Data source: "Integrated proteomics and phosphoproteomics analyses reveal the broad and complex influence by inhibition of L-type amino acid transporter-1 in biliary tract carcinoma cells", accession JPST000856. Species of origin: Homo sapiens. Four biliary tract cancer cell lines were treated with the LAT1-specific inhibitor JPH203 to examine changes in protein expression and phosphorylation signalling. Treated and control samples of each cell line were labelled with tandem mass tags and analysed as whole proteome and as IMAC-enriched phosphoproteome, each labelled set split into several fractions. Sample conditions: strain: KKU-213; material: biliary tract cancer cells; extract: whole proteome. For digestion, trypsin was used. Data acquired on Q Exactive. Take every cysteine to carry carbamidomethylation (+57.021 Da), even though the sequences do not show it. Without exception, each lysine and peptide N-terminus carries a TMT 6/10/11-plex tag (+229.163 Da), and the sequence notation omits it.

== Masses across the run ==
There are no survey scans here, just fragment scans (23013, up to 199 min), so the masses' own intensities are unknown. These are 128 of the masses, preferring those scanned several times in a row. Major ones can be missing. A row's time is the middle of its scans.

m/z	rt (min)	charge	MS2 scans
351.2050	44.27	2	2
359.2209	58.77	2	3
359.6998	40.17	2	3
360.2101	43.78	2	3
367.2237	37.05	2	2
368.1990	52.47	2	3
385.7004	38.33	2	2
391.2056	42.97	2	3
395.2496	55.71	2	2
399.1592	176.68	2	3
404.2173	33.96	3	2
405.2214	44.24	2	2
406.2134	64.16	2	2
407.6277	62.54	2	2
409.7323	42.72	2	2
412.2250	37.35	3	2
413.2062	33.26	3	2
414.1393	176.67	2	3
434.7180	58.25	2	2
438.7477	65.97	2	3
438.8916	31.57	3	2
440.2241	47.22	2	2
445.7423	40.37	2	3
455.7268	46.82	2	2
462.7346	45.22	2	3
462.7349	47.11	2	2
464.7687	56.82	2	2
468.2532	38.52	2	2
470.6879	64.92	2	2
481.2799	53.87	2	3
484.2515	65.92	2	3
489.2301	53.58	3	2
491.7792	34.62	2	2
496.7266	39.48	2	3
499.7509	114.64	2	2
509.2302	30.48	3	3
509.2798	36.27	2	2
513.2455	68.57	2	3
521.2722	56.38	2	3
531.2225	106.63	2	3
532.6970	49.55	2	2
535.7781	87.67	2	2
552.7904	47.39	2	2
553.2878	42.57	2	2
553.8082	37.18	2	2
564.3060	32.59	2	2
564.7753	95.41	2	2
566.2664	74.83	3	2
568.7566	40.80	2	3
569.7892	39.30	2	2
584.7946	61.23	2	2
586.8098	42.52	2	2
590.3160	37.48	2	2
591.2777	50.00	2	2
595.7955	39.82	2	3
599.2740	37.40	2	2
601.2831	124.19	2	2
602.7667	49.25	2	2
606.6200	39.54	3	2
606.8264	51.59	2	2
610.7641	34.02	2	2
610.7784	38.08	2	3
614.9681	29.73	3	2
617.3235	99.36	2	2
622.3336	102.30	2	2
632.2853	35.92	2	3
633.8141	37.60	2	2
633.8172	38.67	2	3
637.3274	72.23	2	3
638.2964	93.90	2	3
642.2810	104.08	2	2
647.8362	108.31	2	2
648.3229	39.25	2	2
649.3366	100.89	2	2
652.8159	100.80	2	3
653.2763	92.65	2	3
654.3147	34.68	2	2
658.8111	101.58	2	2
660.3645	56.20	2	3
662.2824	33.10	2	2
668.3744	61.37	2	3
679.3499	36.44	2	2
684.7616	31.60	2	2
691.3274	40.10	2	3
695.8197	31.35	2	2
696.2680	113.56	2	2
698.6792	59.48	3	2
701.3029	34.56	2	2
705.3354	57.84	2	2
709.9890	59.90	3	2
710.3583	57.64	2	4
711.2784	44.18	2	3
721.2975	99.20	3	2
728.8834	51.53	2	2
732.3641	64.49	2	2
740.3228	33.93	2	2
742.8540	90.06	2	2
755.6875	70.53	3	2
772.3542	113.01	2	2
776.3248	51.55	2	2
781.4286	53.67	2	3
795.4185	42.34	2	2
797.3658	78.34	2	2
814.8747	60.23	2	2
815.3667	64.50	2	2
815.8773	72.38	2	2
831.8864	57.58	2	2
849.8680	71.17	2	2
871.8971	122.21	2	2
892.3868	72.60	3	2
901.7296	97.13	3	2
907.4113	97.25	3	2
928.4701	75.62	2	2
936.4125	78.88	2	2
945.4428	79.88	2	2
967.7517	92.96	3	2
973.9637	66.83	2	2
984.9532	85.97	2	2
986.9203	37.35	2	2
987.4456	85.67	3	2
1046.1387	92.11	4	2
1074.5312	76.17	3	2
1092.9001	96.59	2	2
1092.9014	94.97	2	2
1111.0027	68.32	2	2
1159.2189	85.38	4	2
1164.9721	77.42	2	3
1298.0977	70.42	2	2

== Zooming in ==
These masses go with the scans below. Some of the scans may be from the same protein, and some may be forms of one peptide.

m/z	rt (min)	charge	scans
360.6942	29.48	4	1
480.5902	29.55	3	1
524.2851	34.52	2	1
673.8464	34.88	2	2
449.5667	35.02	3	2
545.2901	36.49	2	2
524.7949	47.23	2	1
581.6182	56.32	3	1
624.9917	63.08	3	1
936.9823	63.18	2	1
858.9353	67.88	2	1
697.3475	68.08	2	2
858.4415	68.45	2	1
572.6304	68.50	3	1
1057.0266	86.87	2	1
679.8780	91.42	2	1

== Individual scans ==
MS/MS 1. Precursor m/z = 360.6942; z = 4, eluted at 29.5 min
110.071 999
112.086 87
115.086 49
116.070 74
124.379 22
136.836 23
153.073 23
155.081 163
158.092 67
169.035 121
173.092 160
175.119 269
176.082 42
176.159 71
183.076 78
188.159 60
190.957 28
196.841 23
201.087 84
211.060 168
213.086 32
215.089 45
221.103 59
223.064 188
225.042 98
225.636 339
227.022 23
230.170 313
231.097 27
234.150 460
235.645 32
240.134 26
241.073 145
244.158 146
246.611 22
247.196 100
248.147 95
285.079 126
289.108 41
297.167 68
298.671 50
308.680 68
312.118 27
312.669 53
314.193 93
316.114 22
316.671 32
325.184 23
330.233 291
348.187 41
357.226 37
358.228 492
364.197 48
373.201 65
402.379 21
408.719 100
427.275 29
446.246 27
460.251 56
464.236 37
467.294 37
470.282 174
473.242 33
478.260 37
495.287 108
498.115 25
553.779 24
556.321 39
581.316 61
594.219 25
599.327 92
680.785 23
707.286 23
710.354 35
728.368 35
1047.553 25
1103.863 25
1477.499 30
Ion assignments:
- 175.119: y1
- 244.158: y4^2+
- 308.680: y5^2+
- 373.201: y6^2+
- 408.719: y7^2+
- 473.242: y8^2+
- 358.228: b1
- 495.287: b2
- 248.147: b2^2+
- 312.669: b3^2+
- 348.187: b4^2+
- 158.092: y1-NH3
- 314.193: y2-NH3
- 470.282: y4-NH3
- 235.645: y4-NH3^2+
- 599.327: y5-NH3
- 728.368: y6-NH3
- 364.197: y6-H2O^2+
- 464.236: y8-H2O^2+
- 478.260: b2-NH3
- 330.233: a1
- 467.294: a2
- 173.092: int EA-CO
- 183.076: int EA-H2O
- 201.087: int EA
- 316.114: int EEG
- 110.071: imm(H)
- 112.086: imm(R-NH3)
- 230.170: tag ion
Call: QHEAEEGVRR
Confidence: 99%

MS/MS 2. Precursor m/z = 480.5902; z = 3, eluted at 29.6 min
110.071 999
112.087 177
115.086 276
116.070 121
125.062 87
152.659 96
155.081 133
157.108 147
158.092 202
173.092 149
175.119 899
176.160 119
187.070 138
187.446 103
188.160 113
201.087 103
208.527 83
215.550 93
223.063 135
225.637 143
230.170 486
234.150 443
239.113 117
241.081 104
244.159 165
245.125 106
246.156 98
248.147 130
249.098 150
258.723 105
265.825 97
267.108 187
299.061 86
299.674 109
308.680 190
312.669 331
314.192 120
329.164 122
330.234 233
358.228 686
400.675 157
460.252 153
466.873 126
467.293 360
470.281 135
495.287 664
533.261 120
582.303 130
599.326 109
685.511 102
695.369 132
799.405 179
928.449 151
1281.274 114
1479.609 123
Same neutral mass as scan 1, at another charge and at about the same time. The peaks in common include scan 1's b1, b2, b2^2+, b3^2+, y1, y4^2+ and y5^2+.
Ion assignments:
- 175.119: y1
- 244.159: y4^2+
- 308.680: y5^2+
- 358.228: b1
- 495.287: b2
- 248.147: b2^2+
- 312.669: b3^2+
- 695.369: b4
- 157.108: y1-H2O
- 158.092: y1-NH3
- 314.192: y2-NH3
- 470.281: y4-NH3
- 599.326: y5-NH3
- 299.674: y5-H2O^2+
- 799.405: y7-NH3
- 928.449: y8-NH3
- 533.261: y9-NH3^2+
- 330.234: a1
- 467.293: a2
- 173.092: int EA-CO
- 187.070: int EG
- 201.087: int EA
- 239.113: int HE-CO
- 249.098: int HE-H2O
- 267.108: int HE
- 110.071: imm(H)
- 112.087: imm(R-NH3)
- 230.170: tag ion
Call: QHEAEEGVRR
Confidence: 99%

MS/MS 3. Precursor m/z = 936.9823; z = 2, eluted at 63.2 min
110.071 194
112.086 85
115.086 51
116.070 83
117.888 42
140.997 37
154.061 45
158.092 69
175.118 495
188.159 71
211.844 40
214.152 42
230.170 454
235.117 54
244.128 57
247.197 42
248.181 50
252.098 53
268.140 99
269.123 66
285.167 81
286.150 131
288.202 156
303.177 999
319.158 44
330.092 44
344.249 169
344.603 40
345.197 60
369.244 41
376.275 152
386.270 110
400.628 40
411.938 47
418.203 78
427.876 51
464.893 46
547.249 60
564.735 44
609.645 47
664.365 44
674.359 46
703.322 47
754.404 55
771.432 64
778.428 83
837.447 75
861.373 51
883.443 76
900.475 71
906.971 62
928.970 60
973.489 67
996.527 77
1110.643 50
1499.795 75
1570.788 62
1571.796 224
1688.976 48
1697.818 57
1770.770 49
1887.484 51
Ion assignments:
- 175.118: y1
- 303.177: y2
- 418.203: y3
- 547.249: y4
- 973.489: y8
- 386.270: b1
- 771.432: b4
- 900.475: b5
- 1570.788: b11
- 158.092: y1-NH3
- 285.167: y2-H2O
- 286.150: y2-NH3
- 754.404: b4-NH3
- 883.443: b5-NH3
- 996.527: b6-NH3
- 112.086: imm(R-NH3)
- 230.170: tag ion
Call: RQQEELLAEEN[Deamidated]QR
Confidence: 99%

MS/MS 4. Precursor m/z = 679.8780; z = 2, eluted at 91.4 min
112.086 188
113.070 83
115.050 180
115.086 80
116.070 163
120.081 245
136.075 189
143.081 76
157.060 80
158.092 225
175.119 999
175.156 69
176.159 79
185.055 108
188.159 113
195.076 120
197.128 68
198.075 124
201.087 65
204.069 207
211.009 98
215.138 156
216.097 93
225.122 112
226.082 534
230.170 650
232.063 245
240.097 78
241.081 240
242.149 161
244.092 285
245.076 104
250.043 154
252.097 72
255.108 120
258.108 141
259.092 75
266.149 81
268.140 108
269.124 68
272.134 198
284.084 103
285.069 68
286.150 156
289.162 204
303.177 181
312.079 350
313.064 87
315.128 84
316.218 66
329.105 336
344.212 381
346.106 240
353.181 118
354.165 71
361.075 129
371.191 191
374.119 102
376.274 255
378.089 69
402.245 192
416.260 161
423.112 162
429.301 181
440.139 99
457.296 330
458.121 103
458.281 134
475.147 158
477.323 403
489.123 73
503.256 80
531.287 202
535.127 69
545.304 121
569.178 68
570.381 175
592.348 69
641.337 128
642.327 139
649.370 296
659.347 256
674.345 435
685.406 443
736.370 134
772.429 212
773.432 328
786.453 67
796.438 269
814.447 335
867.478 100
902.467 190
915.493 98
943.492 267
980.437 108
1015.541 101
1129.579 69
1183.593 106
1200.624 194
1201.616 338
Ion assignments:
- 175.119: y1
- 303.177: y2
- 416.260: y3
- 545.304: y4
- 674.345: y5
- 1015.541: y8
- 344.212: b1
- 457.296: b2
- 570.381: b3
- 685.406: b4
- 814.447: b5
- 943.492: b6
- 158.092: y1-NH3
- 286.150: y2-NH3
- 796.438: b5-H2O
- 316.218: a1
- 429.301: a2
- 786.453: a5
- 915.493: a6
- 353.181: int ELQ-H2O
- 371.191: int ELQ
- 374.119: int DEE
- 112.086: imm(R-NH3)
- 230.170: tag ion
Call: NLLDEELQR
Confidence: 99%

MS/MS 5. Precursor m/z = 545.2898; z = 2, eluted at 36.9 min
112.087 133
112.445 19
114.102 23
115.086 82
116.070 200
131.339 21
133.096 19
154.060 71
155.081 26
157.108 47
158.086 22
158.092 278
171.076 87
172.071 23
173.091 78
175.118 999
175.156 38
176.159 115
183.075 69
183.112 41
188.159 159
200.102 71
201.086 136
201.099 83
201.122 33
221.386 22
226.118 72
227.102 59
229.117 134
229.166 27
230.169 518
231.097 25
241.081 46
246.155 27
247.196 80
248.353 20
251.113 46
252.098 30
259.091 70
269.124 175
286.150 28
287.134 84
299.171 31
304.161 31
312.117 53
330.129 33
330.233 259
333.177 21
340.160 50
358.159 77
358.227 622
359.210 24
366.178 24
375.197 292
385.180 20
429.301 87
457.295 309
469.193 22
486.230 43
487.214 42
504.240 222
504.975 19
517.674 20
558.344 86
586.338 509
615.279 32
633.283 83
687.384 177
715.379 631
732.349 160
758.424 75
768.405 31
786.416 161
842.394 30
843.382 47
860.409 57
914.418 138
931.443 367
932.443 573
Ion assignments:
- 175.118: y1
- 304.161: y2
- 375.197: y3
- 504.240: y4
- 633.283: y5
- 732.349: y6
- 358.227: b1
- 457.295: b2
- 586.338: b3
- 715.379: b4
- 786.416: b5
- 157.108: y1-H2O
- 158.092: y1-NH3
- 286.150: y2-H2O
- 287.134: y2-NH3
- 486.230: y4-H2O
- 487.214: y4-NH3
- 768.405: b5-H2O
- 330.233: a1
- 429.301: a2
- 558.344: a3
- 687.384: a4
- 758.424: a5
- 173.091: int EA-CO
- 183.075: int EA-H2O
- 201.086: int EA
- 201.122: int VE-CO
- 229.117: int VE
- 231.097: int EE-CO
- 241.081: int EE-H2O
- 259.091: int EE
- 312.117: int EEA-H2O
- 330.129: int EEA
- 358.159: int VEE
- 112.087: imm(R-NH3)
- 230.169: tag ion
Call: QVEEAER
Confidence: 99%

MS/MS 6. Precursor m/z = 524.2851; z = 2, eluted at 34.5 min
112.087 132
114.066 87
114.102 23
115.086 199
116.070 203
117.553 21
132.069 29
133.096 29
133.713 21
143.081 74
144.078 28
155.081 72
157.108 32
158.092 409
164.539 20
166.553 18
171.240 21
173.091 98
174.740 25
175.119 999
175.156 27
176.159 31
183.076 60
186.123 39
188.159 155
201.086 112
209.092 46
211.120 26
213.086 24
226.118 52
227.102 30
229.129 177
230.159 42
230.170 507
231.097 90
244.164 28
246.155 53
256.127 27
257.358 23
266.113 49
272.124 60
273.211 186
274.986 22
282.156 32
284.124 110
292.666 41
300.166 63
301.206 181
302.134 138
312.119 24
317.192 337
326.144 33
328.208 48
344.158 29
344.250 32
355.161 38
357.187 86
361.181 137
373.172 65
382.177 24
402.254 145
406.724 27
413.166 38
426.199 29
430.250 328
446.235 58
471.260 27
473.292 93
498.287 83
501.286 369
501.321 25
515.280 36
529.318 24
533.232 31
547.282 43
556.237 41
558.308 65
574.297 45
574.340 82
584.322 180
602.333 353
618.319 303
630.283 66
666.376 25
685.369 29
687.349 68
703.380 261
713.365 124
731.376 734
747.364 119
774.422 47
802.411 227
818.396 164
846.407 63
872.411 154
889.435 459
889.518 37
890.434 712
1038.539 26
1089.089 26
Ion assignments:
- 175.119: y1
- 246.155: y2
- 317.192: y3
- 446.235: y4
- 547.282: y5
- 618.319: y6
- 747.364: y7
- 301.206: b1
- 430.250: b2
- 501.286: b3
- 602.333: b4
- 731.376: b5
- 802.411: b6
- 157.108: y1-H2O
- 158.092: y1-NH3
- 229.129: y2-NH3
- 300.166: y3-NH3
- 584.322: b4-H2O
- 713.365: b5-H2O
- 273.211: a1
- 402.254: a2
- 473.292: a3
- 574.340: a4
- 703.380: a5
- 774.422: a6
- 515.280: p-H2O^2+
- 115.086: int AA-CO
- 143.081: int AA
- 155.081: int AT-H2O
- 173.091: int AT
- 183.076: int EA-H2O
- 201.086: int EA
- 213.086: int TE-H2O
- 231.097: int TE
- 272.124: int EAA
- 284.124: int EAT-H2O
- 302.134: int EAT
- 373.172: int ATEA
- 112.087: imm(R-NH3)
- 230.170: tag ion
Call: AEATEAAR
Confidence: 99%

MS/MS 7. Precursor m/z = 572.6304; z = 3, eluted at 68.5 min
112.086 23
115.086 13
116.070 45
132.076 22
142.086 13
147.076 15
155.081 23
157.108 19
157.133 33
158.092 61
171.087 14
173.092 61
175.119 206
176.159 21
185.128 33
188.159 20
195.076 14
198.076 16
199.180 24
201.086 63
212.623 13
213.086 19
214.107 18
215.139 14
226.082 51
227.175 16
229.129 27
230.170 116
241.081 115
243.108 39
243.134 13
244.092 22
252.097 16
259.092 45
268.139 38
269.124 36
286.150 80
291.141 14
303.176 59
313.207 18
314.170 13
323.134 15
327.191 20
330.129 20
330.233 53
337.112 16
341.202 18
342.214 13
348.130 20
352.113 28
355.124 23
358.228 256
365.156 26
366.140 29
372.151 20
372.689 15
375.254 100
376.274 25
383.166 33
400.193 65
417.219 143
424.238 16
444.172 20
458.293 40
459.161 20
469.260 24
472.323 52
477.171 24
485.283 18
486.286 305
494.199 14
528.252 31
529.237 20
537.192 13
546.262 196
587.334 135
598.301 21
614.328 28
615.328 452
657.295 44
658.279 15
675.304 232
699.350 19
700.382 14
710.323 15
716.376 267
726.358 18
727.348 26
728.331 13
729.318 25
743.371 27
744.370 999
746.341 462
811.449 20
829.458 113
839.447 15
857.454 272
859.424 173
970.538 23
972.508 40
Ion assignments:
- 175.119: y1
- 303.176: y2
- 417.219: y3
- 546.262: y4
- 675.304: y5
- 746.341: y6
- 859.424: y7
- 972.508: y8
- 358.228: b1
- 486.286: b2
- 615.328: b3
- 744.370: b4
- 857.454: b5
- 970.538: b6
- 157.108: y1-H2O
- 158.092: y1-NH3
- 286.150: y2-NH3
- 400.193: y3-NH3
- 528.252: y4-H2O
- 529.237: y4-NH3
- 657.295: y5-H2O
- 658.279: y5-NH3
- 728.331: y6-H2O
- 729.318: y6-NH3
- 365.156: y6-NH3^2+
- 469.260: b2-NH3
- 598.301: b3-NH3
- 726.358: b4-H2O
- 727.348: b4-NH3
- 839.447: b5-H2O
- 330.233: a1
- 458.293: a2
- 587.334: a3
- 716.376: a4
- 829.458: a5
- 157.133: int LA-CO
- 173.092: int AE-CO
- 185.128: int LA
- 199.180: int LL-CO
- 201.086: int AE
- 215.139: int EL-CO
- 226.082: int EN-H2O
- 227.175: int LL
- 241.081: int EE-H2O
- 243.108: int NQ
- 243.134: int EL
- 244.092: int EN
- 259.092: int EE
- 314.170: int LAE
- 330.129: int AEE
- 372.151: int ENQ
- 444.172: int AEEN
- 112.086: imm(R-NH3)
- 230.170: tag ion
Call: QQEELLAEENQR
Confidence: 99%

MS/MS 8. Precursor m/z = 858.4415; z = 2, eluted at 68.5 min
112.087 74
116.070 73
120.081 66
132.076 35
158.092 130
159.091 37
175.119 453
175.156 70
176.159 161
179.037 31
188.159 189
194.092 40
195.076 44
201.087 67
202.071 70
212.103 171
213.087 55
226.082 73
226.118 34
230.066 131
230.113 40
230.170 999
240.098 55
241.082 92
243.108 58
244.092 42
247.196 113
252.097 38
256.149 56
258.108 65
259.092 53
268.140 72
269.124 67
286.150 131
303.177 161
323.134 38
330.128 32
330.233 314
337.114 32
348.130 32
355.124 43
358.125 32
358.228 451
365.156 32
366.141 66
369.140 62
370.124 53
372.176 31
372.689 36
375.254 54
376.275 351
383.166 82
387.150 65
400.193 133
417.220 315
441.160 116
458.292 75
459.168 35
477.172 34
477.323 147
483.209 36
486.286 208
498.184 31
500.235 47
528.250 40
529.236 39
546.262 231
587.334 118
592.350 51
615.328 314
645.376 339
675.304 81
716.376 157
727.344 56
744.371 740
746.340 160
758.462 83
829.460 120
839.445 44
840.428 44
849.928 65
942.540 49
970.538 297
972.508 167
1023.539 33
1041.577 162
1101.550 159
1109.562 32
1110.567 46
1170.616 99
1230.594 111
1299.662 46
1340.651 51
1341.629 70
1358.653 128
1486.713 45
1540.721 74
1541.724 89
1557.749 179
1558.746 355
Same neutral mass as scan 7, at another charge and at about the same time. Recurring here: that scan's b6, y1, y2, y3, y4, y5, y6 and y8.
Ion assignments:
- 175.119: y1
- 303.177: y2
- 417.220: y3
- 546.262: y4
- 675.304: y5
- 746.340: y6
- 972.508: y8
- 1101.550: y9
- 1230.594: y10
- 1358.653: y11
- 358.228: b1
- 486.286: b2
- 615.328: b3
- 744.371: b4
- 970.538: b6
- 1041.577: b7
- 1170.616: b8
- 1299.662: b9
- 158.092: y1-NH3
- 286.150: y2-NH3
- 400.193: y3-NH3
- 528.250: y4-H2O
- 529.236: y4-NH3
- 1340.651: y11-H2O
- 1341.629: y11-NH3
- 727.344: b4-NH3
- 839.445: b5-H2O
- 840.428: b5-NH3
- 330.233: a1
- 458.292: a2
- 587.334: a3
- 716.376: a4
- 942.540: a6
- 849.928: p-NH3^2+
- 201.087: int AE
- 226.082: int EN-H2O
- 230.113: int QE-CO
- 240.098: int QE-H2O
- 241.082: int EE-H2O
- 243.108: int NQ
- 244.092: int EN
- 258.108: int QE
- 259.092: int EE
- 330.128: int AEE
- 369.140: int QEE-H2O
- 372.176: int EEL
- 387.150: int QEE
- 500.235: int QEEL
- 112.087: imm(R-NH3)
- 230.170: tag ion
Call: QQEELLAEENQR
Confidence: 99%

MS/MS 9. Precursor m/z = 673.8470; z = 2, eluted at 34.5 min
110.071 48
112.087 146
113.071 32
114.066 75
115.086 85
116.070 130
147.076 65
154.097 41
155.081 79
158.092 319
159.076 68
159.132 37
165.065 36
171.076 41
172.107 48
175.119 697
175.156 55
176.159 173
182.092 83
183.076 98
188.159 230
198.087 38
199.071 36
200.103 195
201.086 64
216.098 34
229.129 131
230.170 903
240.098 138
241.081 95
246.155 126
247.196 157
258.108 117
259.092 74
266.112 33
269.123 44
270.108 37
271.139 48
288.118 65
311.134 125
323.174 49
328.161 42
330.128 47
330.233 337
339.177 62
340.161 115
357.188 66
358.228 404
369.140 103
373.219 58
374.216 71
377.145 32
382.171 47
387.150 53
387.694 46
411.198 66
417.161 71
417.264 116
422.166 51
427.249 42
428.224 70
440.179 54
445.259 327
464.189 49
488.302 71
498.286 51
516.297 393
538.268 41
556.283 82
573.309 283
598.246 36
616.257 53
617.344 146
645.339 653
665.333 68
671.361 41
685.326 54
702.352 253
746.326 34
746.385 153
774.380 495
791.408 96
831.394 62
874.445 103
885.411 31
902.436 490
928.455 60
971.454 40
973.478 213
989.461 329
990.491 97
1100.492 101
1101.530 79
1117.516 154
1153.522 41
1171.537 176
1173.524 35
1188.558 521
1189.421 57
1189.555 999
Ion assignments:
- 175.119: y1
- 246.155: y2
- 374.216: y3
- 573.309: y5
- 702.352: y6
- 831.394: y7
- 989.461: y9
- 358.228: b1
- 445.259: b2
- 516.297: b3
- 645.339: b4
- 774.380: b5
- 902.436: b6
- 973.478: b7
- 1101.530: b8
- 158.092: y1-NH3
- 229.129: y2-NH3
- 357.188: y3-NH3
- 428.224: y4-NH3
- 556.283: y5-NH3
- 685.326: y6-NH3
- 971.454: y9-H2O
- 427.249: b2-H2O
- 498.286: b3-H2O
- 885.411: b6-NH3
- 330.233: a1
- 417.264: a2
- 488.302: a3
- 617.344: a4
- 746.385: a5
- 874.445: a6
- 665.333: p-NH3^2+
- 159.076: int SA
- 172.107: int QA-CO
- 183.076: int AE-H2O
- 200.103: int QA
- 201.086: int AE
- 240.098: int EQ-H2O
- 241.081: int EE-H2O
- 258.108: int EQ
- 259.092: int EE
- 270.108: int SAE-H2O
- 271.139: int AQA
- 288.118: int SAE
- 328.161: int QAQ
- 330.128: int AEE
- 369.140: int EEQ-H2O
- 387.150: int EEQ
- 417.161: int SAEE
- 112.087: imm(R-NH3)
- 230.170: tag ion
Call: QSAEEQAQAR
Confidence: 99%

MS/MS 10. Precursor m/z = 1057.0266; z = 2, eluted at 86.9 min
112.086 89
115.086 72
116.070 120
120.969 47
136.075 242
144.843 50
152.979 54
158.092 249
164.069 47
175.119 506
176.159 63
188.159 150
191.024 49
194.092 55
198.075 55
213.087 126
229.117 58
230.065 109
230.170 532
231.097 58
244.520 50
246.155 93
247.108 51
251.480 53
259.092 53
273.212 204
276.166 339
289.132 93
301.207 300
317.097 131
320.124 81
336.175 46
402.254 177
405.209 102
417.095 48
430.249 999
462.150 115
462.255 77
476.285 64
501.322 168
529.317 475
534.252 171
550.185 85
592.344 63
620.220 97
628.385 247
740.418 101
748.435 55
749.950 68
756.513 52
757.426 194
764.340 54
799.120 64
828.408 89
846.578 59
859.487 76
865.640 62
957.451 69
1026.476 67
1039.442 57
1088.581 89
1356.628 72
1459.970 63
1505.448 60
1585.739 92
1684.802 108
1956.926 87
Ion assignments:
- 175.119: y1
- 276.166: y2
- 405.209: y3
- 534.252: y4
- 764.340: y6
- 1026.476: y8
- 1356.628: y11
- 301.207: b1
- 430.249: b2
- 529.317: b3
- 628.385: b4
- 757.426: b5
- 158.092: y1-NH3
- 273.212: a1
- 402.254: a2
- 501.322: a3
- 213.087: int ET-H2O
- 229.117: int EV
- 231.097: int ET
- 259.092: int EE
- 112.086: imm(R-NH3)
- 136.075: imm(Y)
- 230.170: tag ion
Call: AEVVETTQVYTEEETR
Confidence: 99%

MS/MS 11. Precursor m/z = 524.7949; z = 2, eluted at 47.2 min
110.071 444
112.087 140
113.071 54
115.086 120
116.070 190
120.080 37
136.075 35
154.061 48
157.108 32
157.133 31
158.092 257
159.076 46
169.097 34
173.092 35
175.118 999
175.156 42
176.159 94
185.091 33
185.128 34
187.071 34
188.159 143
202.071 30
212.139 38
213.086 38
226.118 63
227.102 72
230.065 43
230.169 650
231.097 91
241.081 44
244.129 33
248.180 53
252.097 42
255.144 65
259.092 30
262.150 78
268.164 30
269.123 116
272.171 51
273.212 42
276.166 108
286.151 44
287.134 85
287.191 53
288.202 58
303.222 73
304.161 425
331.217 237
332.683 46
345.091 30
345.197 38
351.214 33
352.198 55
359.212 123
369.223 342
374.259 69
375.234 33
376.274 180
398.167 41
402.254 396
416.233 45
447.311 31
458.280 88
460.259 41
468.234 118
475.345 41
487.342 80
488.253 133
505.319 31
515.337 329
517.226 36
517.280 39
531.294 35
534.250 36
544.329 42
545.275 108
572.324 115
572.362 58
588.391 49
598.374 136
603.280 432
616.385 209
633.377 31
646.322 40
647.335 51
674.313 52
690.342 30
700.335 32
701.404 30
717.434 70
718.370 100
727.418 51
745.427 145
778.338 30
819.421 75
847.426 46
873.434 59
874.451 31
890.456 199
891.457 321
Ion assignments:
- 175.118: y1
- 304.161: y2
- 534.250: y4
- 647.335: y5
- 718.370: y6
- 331.217: b1
- 402.254: b2
- 515.337: b3
- 616.385: b4
- 745.427: b5
- 157.108: y1-H2O
- 158.092: y1-NH3
- 286.151: y2-H2O
- 287.134: y2-NH3
- 517.226: y4-NH3
- 598.374: b4-H2O
- 727.418: b5-H2O
- 303.222: a1
- 374.259: a2
- 487.342: a3
- 588.391: a4
- 717.434: a5
- 112.087: imm(R-NH3)
- 230.169: tag ion
Call: TALTEER
Confidence: 99%

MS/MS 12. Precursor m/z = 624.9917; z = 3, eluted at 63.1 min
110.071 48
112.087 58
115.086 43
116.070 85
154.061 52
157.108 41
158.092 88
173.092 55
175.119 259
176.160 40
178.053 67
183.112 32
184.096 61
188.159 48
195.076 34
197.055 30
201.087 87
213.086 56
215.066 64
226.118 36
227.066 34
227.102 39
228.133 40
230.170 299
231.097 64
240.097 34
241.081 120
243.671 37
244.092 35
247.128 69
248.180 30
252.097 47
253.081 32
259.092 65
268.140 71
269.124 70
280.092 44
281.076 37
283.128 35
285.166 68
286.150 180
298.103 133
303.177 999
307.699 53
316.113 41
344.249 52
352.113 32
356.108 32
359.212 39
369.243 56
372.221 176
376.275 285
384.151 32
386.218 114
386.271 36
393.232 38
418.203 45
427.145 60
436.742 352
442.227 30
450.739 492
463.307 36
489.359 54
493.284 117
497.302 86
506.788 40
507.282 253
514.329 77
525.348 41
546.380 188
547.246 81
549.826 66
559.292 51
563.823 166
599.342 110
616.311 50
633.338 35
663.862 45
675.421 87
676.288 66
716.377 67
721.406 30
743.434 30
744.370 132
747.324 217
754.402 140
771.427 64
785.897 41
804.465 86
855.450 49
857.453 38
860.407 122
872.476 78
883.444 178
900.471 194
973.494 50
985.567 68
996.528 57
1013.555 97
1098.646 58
The same neutral mass as scan 3, in a different charge state and at about the same time. Shared peaks include that scan's b1, b4, b5, y1, y2, y3, y4 and y8.
Ion assignments:
- 175.119: y1
- 303.177: y2
- 418.203: y3
- 547.246: y4
- 676.288: y5
- 747.324: y6
- 860.407: y7
- 973.494: y8
- 386.271: b1
- 514.329: b2
- 771.427: b4
- 386.218: b4^2+
- 900.471: b5
- 450.739: b5^2+
- 1013.555: b6
- 507.282: b6^2+
- 563.823: b7^2+
- 599.342: b8^2+
- 663.862: b9^2+
- 785.897: b11^2+
- 157.108: y1-H2O
- 158.092: y1-NH3
- 285.166: y2-H2O
- 286.150: y2-NH3
- 497.302: b2-NH3
- 754.402: b4-NH3
- 883.444: b5-NH3
- 442.227: b5-NH3^2+
- 996.528: b6-NH3
- 743.434: a4
- 872.476: a5
- 985.567: a6
- 173.092: int AE-CO
- 201.087: int AE
- 231.097: int EE-CO
- 241.081: int EE-H2O
- 244.092: int N[Deamidated]Q
- 259.092: int EE
- 112.087: imm(R-NH3)
- 230.170: tag ion
Call: RQQEELLAEEN[Deamidated]QR
Confidence: 99%

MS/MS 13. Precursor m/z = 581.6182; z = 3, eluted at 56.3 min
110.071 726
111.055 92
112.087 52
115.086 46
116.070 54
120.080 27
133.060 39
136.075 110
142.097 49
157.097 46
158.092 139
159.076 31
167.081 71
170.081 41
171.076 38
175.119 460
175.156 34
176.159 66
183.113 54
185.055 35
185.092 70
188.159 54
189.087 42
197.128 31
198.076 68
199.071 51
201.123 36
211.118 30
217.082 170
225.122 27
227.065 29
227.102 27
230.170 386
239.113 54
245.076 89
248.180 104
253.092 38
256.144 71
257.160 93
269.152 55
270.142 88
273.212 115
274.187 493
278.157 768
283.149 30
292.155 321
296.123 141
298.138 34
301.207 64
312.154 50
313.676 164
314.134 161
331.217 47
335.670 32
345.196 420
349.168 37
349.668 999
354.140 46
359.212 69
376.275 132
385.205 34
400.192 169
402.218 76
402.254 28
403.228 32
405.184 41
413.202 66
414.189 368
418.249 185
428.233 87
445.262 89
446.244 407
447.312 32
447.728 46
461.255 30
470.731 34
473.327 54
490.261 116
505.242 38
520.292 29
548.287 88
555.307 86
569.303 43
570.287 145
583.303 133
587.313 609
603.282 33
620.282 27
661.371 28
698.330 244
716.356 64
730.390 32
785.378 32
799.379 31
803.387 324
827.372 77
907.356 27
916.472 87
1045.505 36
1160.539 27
Ion assignments:
- 175.119: y1
- 274.187: y2
- 403.228: y3
- 490.261: y4
- 587.313: y5
- 716.356: y6
- 803.387: y7
- 916.472: y8
- 1045.505: y9
- 1160.539: y10
- 345.196: b1
- 446.244: b2
- 583.303: b3
- 292.155: b3^2+
- 698.330: b4
- 349.668: b4^2+
- 827.372: b5
- 414.189: b5^2+
- 470.731: b6^2+
- 158.092: y1-NH3
- 257.160: y2-NH3
- 569.303: y5-H2O
- 570.287: y5-NH3
- 785.378: y7-H2O
- 428.233: b2-H2O
- 283.149: b3-H2O^2+
- 405.184: b5-H2O^2+
- 505.242: b7-H2O^2+
- 418.249: a2
- 555.307: a3
- 799.379: a5
- 157.097: int PS-CO
- 167.081: int PS-H2O
- 183.113: int LS-H2O
- 185.092: int PS
- 189.087: int SE-CO
- 199.071: int SE-H2O
- 201.123: int LS
- 211.118: int TH-CO
- 217.082: int SE
- 227.102: int EP
- 239.113: int TH
- 245.076: int DQ[Deamidated]
- 253.092: int HD
- 296.123: int SEP-H2O
- 314.134: int SEP
- 354.140: int THD
- 413.202: int PSEV
- 110.071: imm(H)
- 112.087: imm(R-NH3)
- 230.170: tag ion
Call: DTHDQ[Deamidated]LSEPSEVR
Confidence: 99%

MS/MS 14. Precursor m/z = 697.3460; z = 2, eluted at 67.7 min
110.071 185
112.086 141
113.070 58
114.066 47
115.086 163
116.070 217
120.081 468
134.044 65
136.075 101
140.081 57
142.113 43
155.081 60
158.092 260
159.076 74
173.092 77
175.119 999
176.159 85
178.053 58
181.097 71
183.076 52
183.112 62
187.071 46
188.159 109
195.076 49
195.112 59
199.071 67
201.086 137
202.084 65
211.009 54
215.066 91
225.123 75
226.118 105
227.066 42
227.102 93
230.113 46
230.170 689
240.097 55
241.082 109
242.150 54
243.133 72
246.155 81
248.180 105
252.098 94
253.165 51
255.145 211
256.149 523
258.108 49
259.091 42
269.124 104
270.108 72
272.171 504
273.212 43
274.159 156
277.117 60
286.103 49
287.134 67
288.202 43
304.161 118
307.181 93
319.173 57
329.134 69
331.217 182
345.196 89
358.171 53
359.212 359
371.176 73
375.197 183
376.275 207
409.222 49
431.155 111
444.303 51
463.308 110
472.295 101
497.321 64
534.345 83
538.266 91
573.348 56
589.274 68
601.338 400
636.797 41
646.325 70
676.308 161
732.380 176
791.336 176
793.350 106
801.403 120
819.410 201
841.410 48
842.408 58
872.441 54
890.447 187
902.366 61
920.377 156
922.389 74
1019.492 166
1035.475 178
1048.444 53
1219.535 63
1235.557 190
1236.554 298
Ion assignments:
- 175.119: y1
- 304.161: y2
- 375.197: y3
- 793.350: y7
- 922.389: y8
- 1035.475: y9
- 359.212: b1
- 472.295: b2
- 601.338: b3
- 732.380: b4
- 819.410: b5
- 890.447: b6
- 1019.492: b7
- 158.092: y1-NH3
- 287.134: y2-NH3
- 358.171: y3-NH3
- 801.403: b5-H2O
- 872.441: b6-H2O
- 331.217: a1
- 444.303: a2
- 573.348: a3
- 112.086: imm(R-NH3)
- 230.170: tag ion
Call: Q[Deamidated]LEMSAEAER
Confidence: 99%

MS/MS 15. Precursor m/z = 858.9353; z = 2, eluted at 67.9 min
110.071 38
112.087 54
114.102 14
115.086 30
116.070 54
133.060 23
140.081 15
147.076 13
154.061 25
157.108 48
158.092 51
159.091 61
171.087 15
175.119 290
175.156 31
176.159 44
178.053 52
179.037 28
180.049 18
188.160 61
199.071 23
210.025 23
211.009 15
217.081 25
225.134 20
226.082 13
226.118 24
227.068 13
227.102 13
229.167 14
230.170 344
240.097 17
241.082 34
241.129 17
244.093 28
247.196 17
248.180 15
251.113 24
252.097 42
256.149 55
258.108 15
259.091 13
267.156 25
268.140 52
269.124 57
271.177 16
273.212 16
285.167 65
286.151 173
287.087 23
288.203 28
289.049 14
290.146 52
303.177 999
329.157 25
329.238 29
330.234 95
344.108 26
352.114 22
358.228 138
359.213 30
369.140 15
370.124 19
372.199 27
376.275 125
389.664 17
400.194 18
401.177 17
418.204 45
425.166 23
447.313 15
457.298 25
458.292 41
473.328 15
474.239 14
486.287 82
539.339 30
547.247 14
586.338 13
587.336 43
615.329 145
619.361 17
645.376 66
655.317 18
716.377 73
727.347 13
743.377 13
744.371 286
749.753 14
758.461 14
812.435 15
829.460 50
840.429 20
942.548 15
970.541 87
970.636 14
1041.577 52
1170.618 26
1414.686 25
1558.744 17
Relative to scan 7, this peptide measures about 0.99 Da heavier. The peaks in common include that scan's b1, b2, b3, b4, b6, y1 and y2. Shifted by that mass: that scan's y3 to 418.204, y4 to 547.247.
Ion assignments:
- 175.119: y1
- 303.177: y2
- 418.204: y3
- 547.247: y4
- 358.228: b1
- 486.287: b2
- 615.329: b3
- 744.371: b4
- 970.541: b6
- 1041.577: b7
- 1170.618: b8
- 1414.686: b10
- 157.108: y1-H2O
- 158.092: y1-NH3
- 285.167: y2-H2O
- 286.151: y2-NH3
- 400.194: y3-H2O
- 401.177: y3-NH3
- 727.347: b4-NH3
- 840.429: b5-NH3
- 330.234: a1
- 458.292: a2
- 587.336: a3
- 716.377: a4
- 942.548: a6
- 240.097: int QE-H2O
- 241.082: int EE-H2O
- 244.093: int N[Deamidated]Q
- 258.108: int QE
- 259.091: int EE
- 112.087: imm(R-NH3)
- 230.170: tag ion
Call: QQEELLAEEN[Deamidated]QR
Confidence: 99%

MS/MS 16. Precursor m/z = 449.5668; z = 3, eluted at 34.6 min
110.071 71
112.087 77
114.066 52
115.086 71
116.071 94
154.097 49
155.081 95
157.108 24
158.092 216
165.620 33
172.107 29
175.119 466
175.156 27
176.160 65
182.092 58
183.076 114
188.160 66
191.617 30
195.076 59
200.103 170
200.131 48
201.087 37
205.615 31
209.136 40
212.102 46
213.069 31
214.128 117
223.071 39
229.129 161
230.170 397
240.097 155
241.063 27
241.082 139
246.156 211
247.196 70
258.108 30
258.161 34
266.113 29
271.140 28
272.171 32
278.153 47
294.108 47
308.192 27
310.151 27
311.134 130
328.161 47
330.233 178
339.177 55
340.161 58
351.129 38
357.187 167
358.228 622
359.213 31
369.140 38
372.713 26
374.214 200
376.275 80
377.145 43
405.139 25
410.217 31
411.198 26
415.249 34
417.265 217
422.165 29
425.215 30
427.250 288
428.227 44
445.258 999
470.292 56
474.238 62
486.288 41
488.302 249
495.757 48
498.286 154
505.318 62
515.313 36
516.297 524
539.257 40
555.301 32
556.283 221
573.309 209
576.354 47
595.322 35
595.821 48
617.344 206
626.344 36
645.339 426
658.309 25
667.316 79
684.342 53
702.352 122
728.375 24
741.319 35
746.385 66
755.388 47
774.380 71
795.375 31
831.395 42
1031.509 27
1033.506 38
Same neutral mass as scan 9, at another charge and at about the same time. Shared peaks include scan 9's b4, b5, y1, y2, y3, y5, y6 and y7.
Ion assignments:
- 175.119: y1
- 246.156: y2
- 374.214: y3
- 573.309: y5
- 702.352: y6
- 831.395: y7
- 358.228: b1
- 445.258: b2
- 516.297: b3
- 645.339: b4
- 774.380: b5
- 157.108: y1-H2O
- 158.092: y1-NH3
- 229.129: y2-NH3
- 357.187: y3-NH3
- 556.283: y5-NH3
- 684.342: y6-H2O
- 427.250: b2-H2O
- 498.286: b3-H2O
- 330.233: a1
- 417.265: a2
- 488.302: a3
- 617.344: a4
- 746.385: a5
- 172.107: int QA-CO
- 183.076: int AE-H2O
- 200.103: int QA
- 201.087: int AE
- 240.097: int EQ-H2O
- 258.108: int EQ
- 271.140: int AQA
- 328.161: int QAQ
- 112.087: imm(R-NH3)
- 230.170: tag ion
Call: QSAEEQAQAR
Confidence: 99%

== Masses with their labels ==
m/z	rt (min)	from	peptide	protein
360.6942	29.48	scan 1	QHEAEEGVRR	PLEC
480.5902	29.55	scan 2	QHEAEEGVRR	PLEC
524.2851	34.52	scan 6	AEATEAAR	PLEC
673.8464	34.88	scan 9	QSAEEQAQAR	PLEC
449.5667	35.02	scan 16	QSAEEQAQAR	PLEC
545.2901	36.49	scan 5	QVEEAER	PLEC
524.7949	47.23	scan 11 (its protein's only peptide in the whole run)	TALTEER	BAIAP2 (rests on one peptide)
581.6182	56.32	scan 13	DTHDQ[Deamidated]LSEPSEVR	PLEC
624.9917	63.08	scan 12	RQQEELLAEEN[Deamidated]QR	PLEC
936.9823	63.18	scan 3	RQQEELLAEEN[Deamidated]QR	PLEC
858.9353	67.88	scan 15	QQEELLAEEN[Deamidated]QR	PLEC
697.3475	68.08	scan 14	Q[Deamidated]LEMSAEAER	PLEC
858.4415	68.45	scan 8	QQEELLAEENQR	PLEC
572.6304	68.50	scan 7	QQEELLAEENQR	PLEC
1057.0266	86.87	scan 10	AEVVETTQVYTEEETR	PLEC
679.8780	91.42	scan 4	NLLDEELQR	PLEC

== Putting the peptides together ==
- Scans 1, 2, 3, 4, 5, 6, 7, 8, 9, 10, 12, 13, 14, 15 and 16: 10 peptides of Plectin (PLEC, Q15149). These scans cover residues 2247-2253, 2256-2265, 2340-2348, 2351-2358, 2512-2521, 2696-2705, 2718-2730, 3686-3701 and 3969-3981 of its 4684 residues.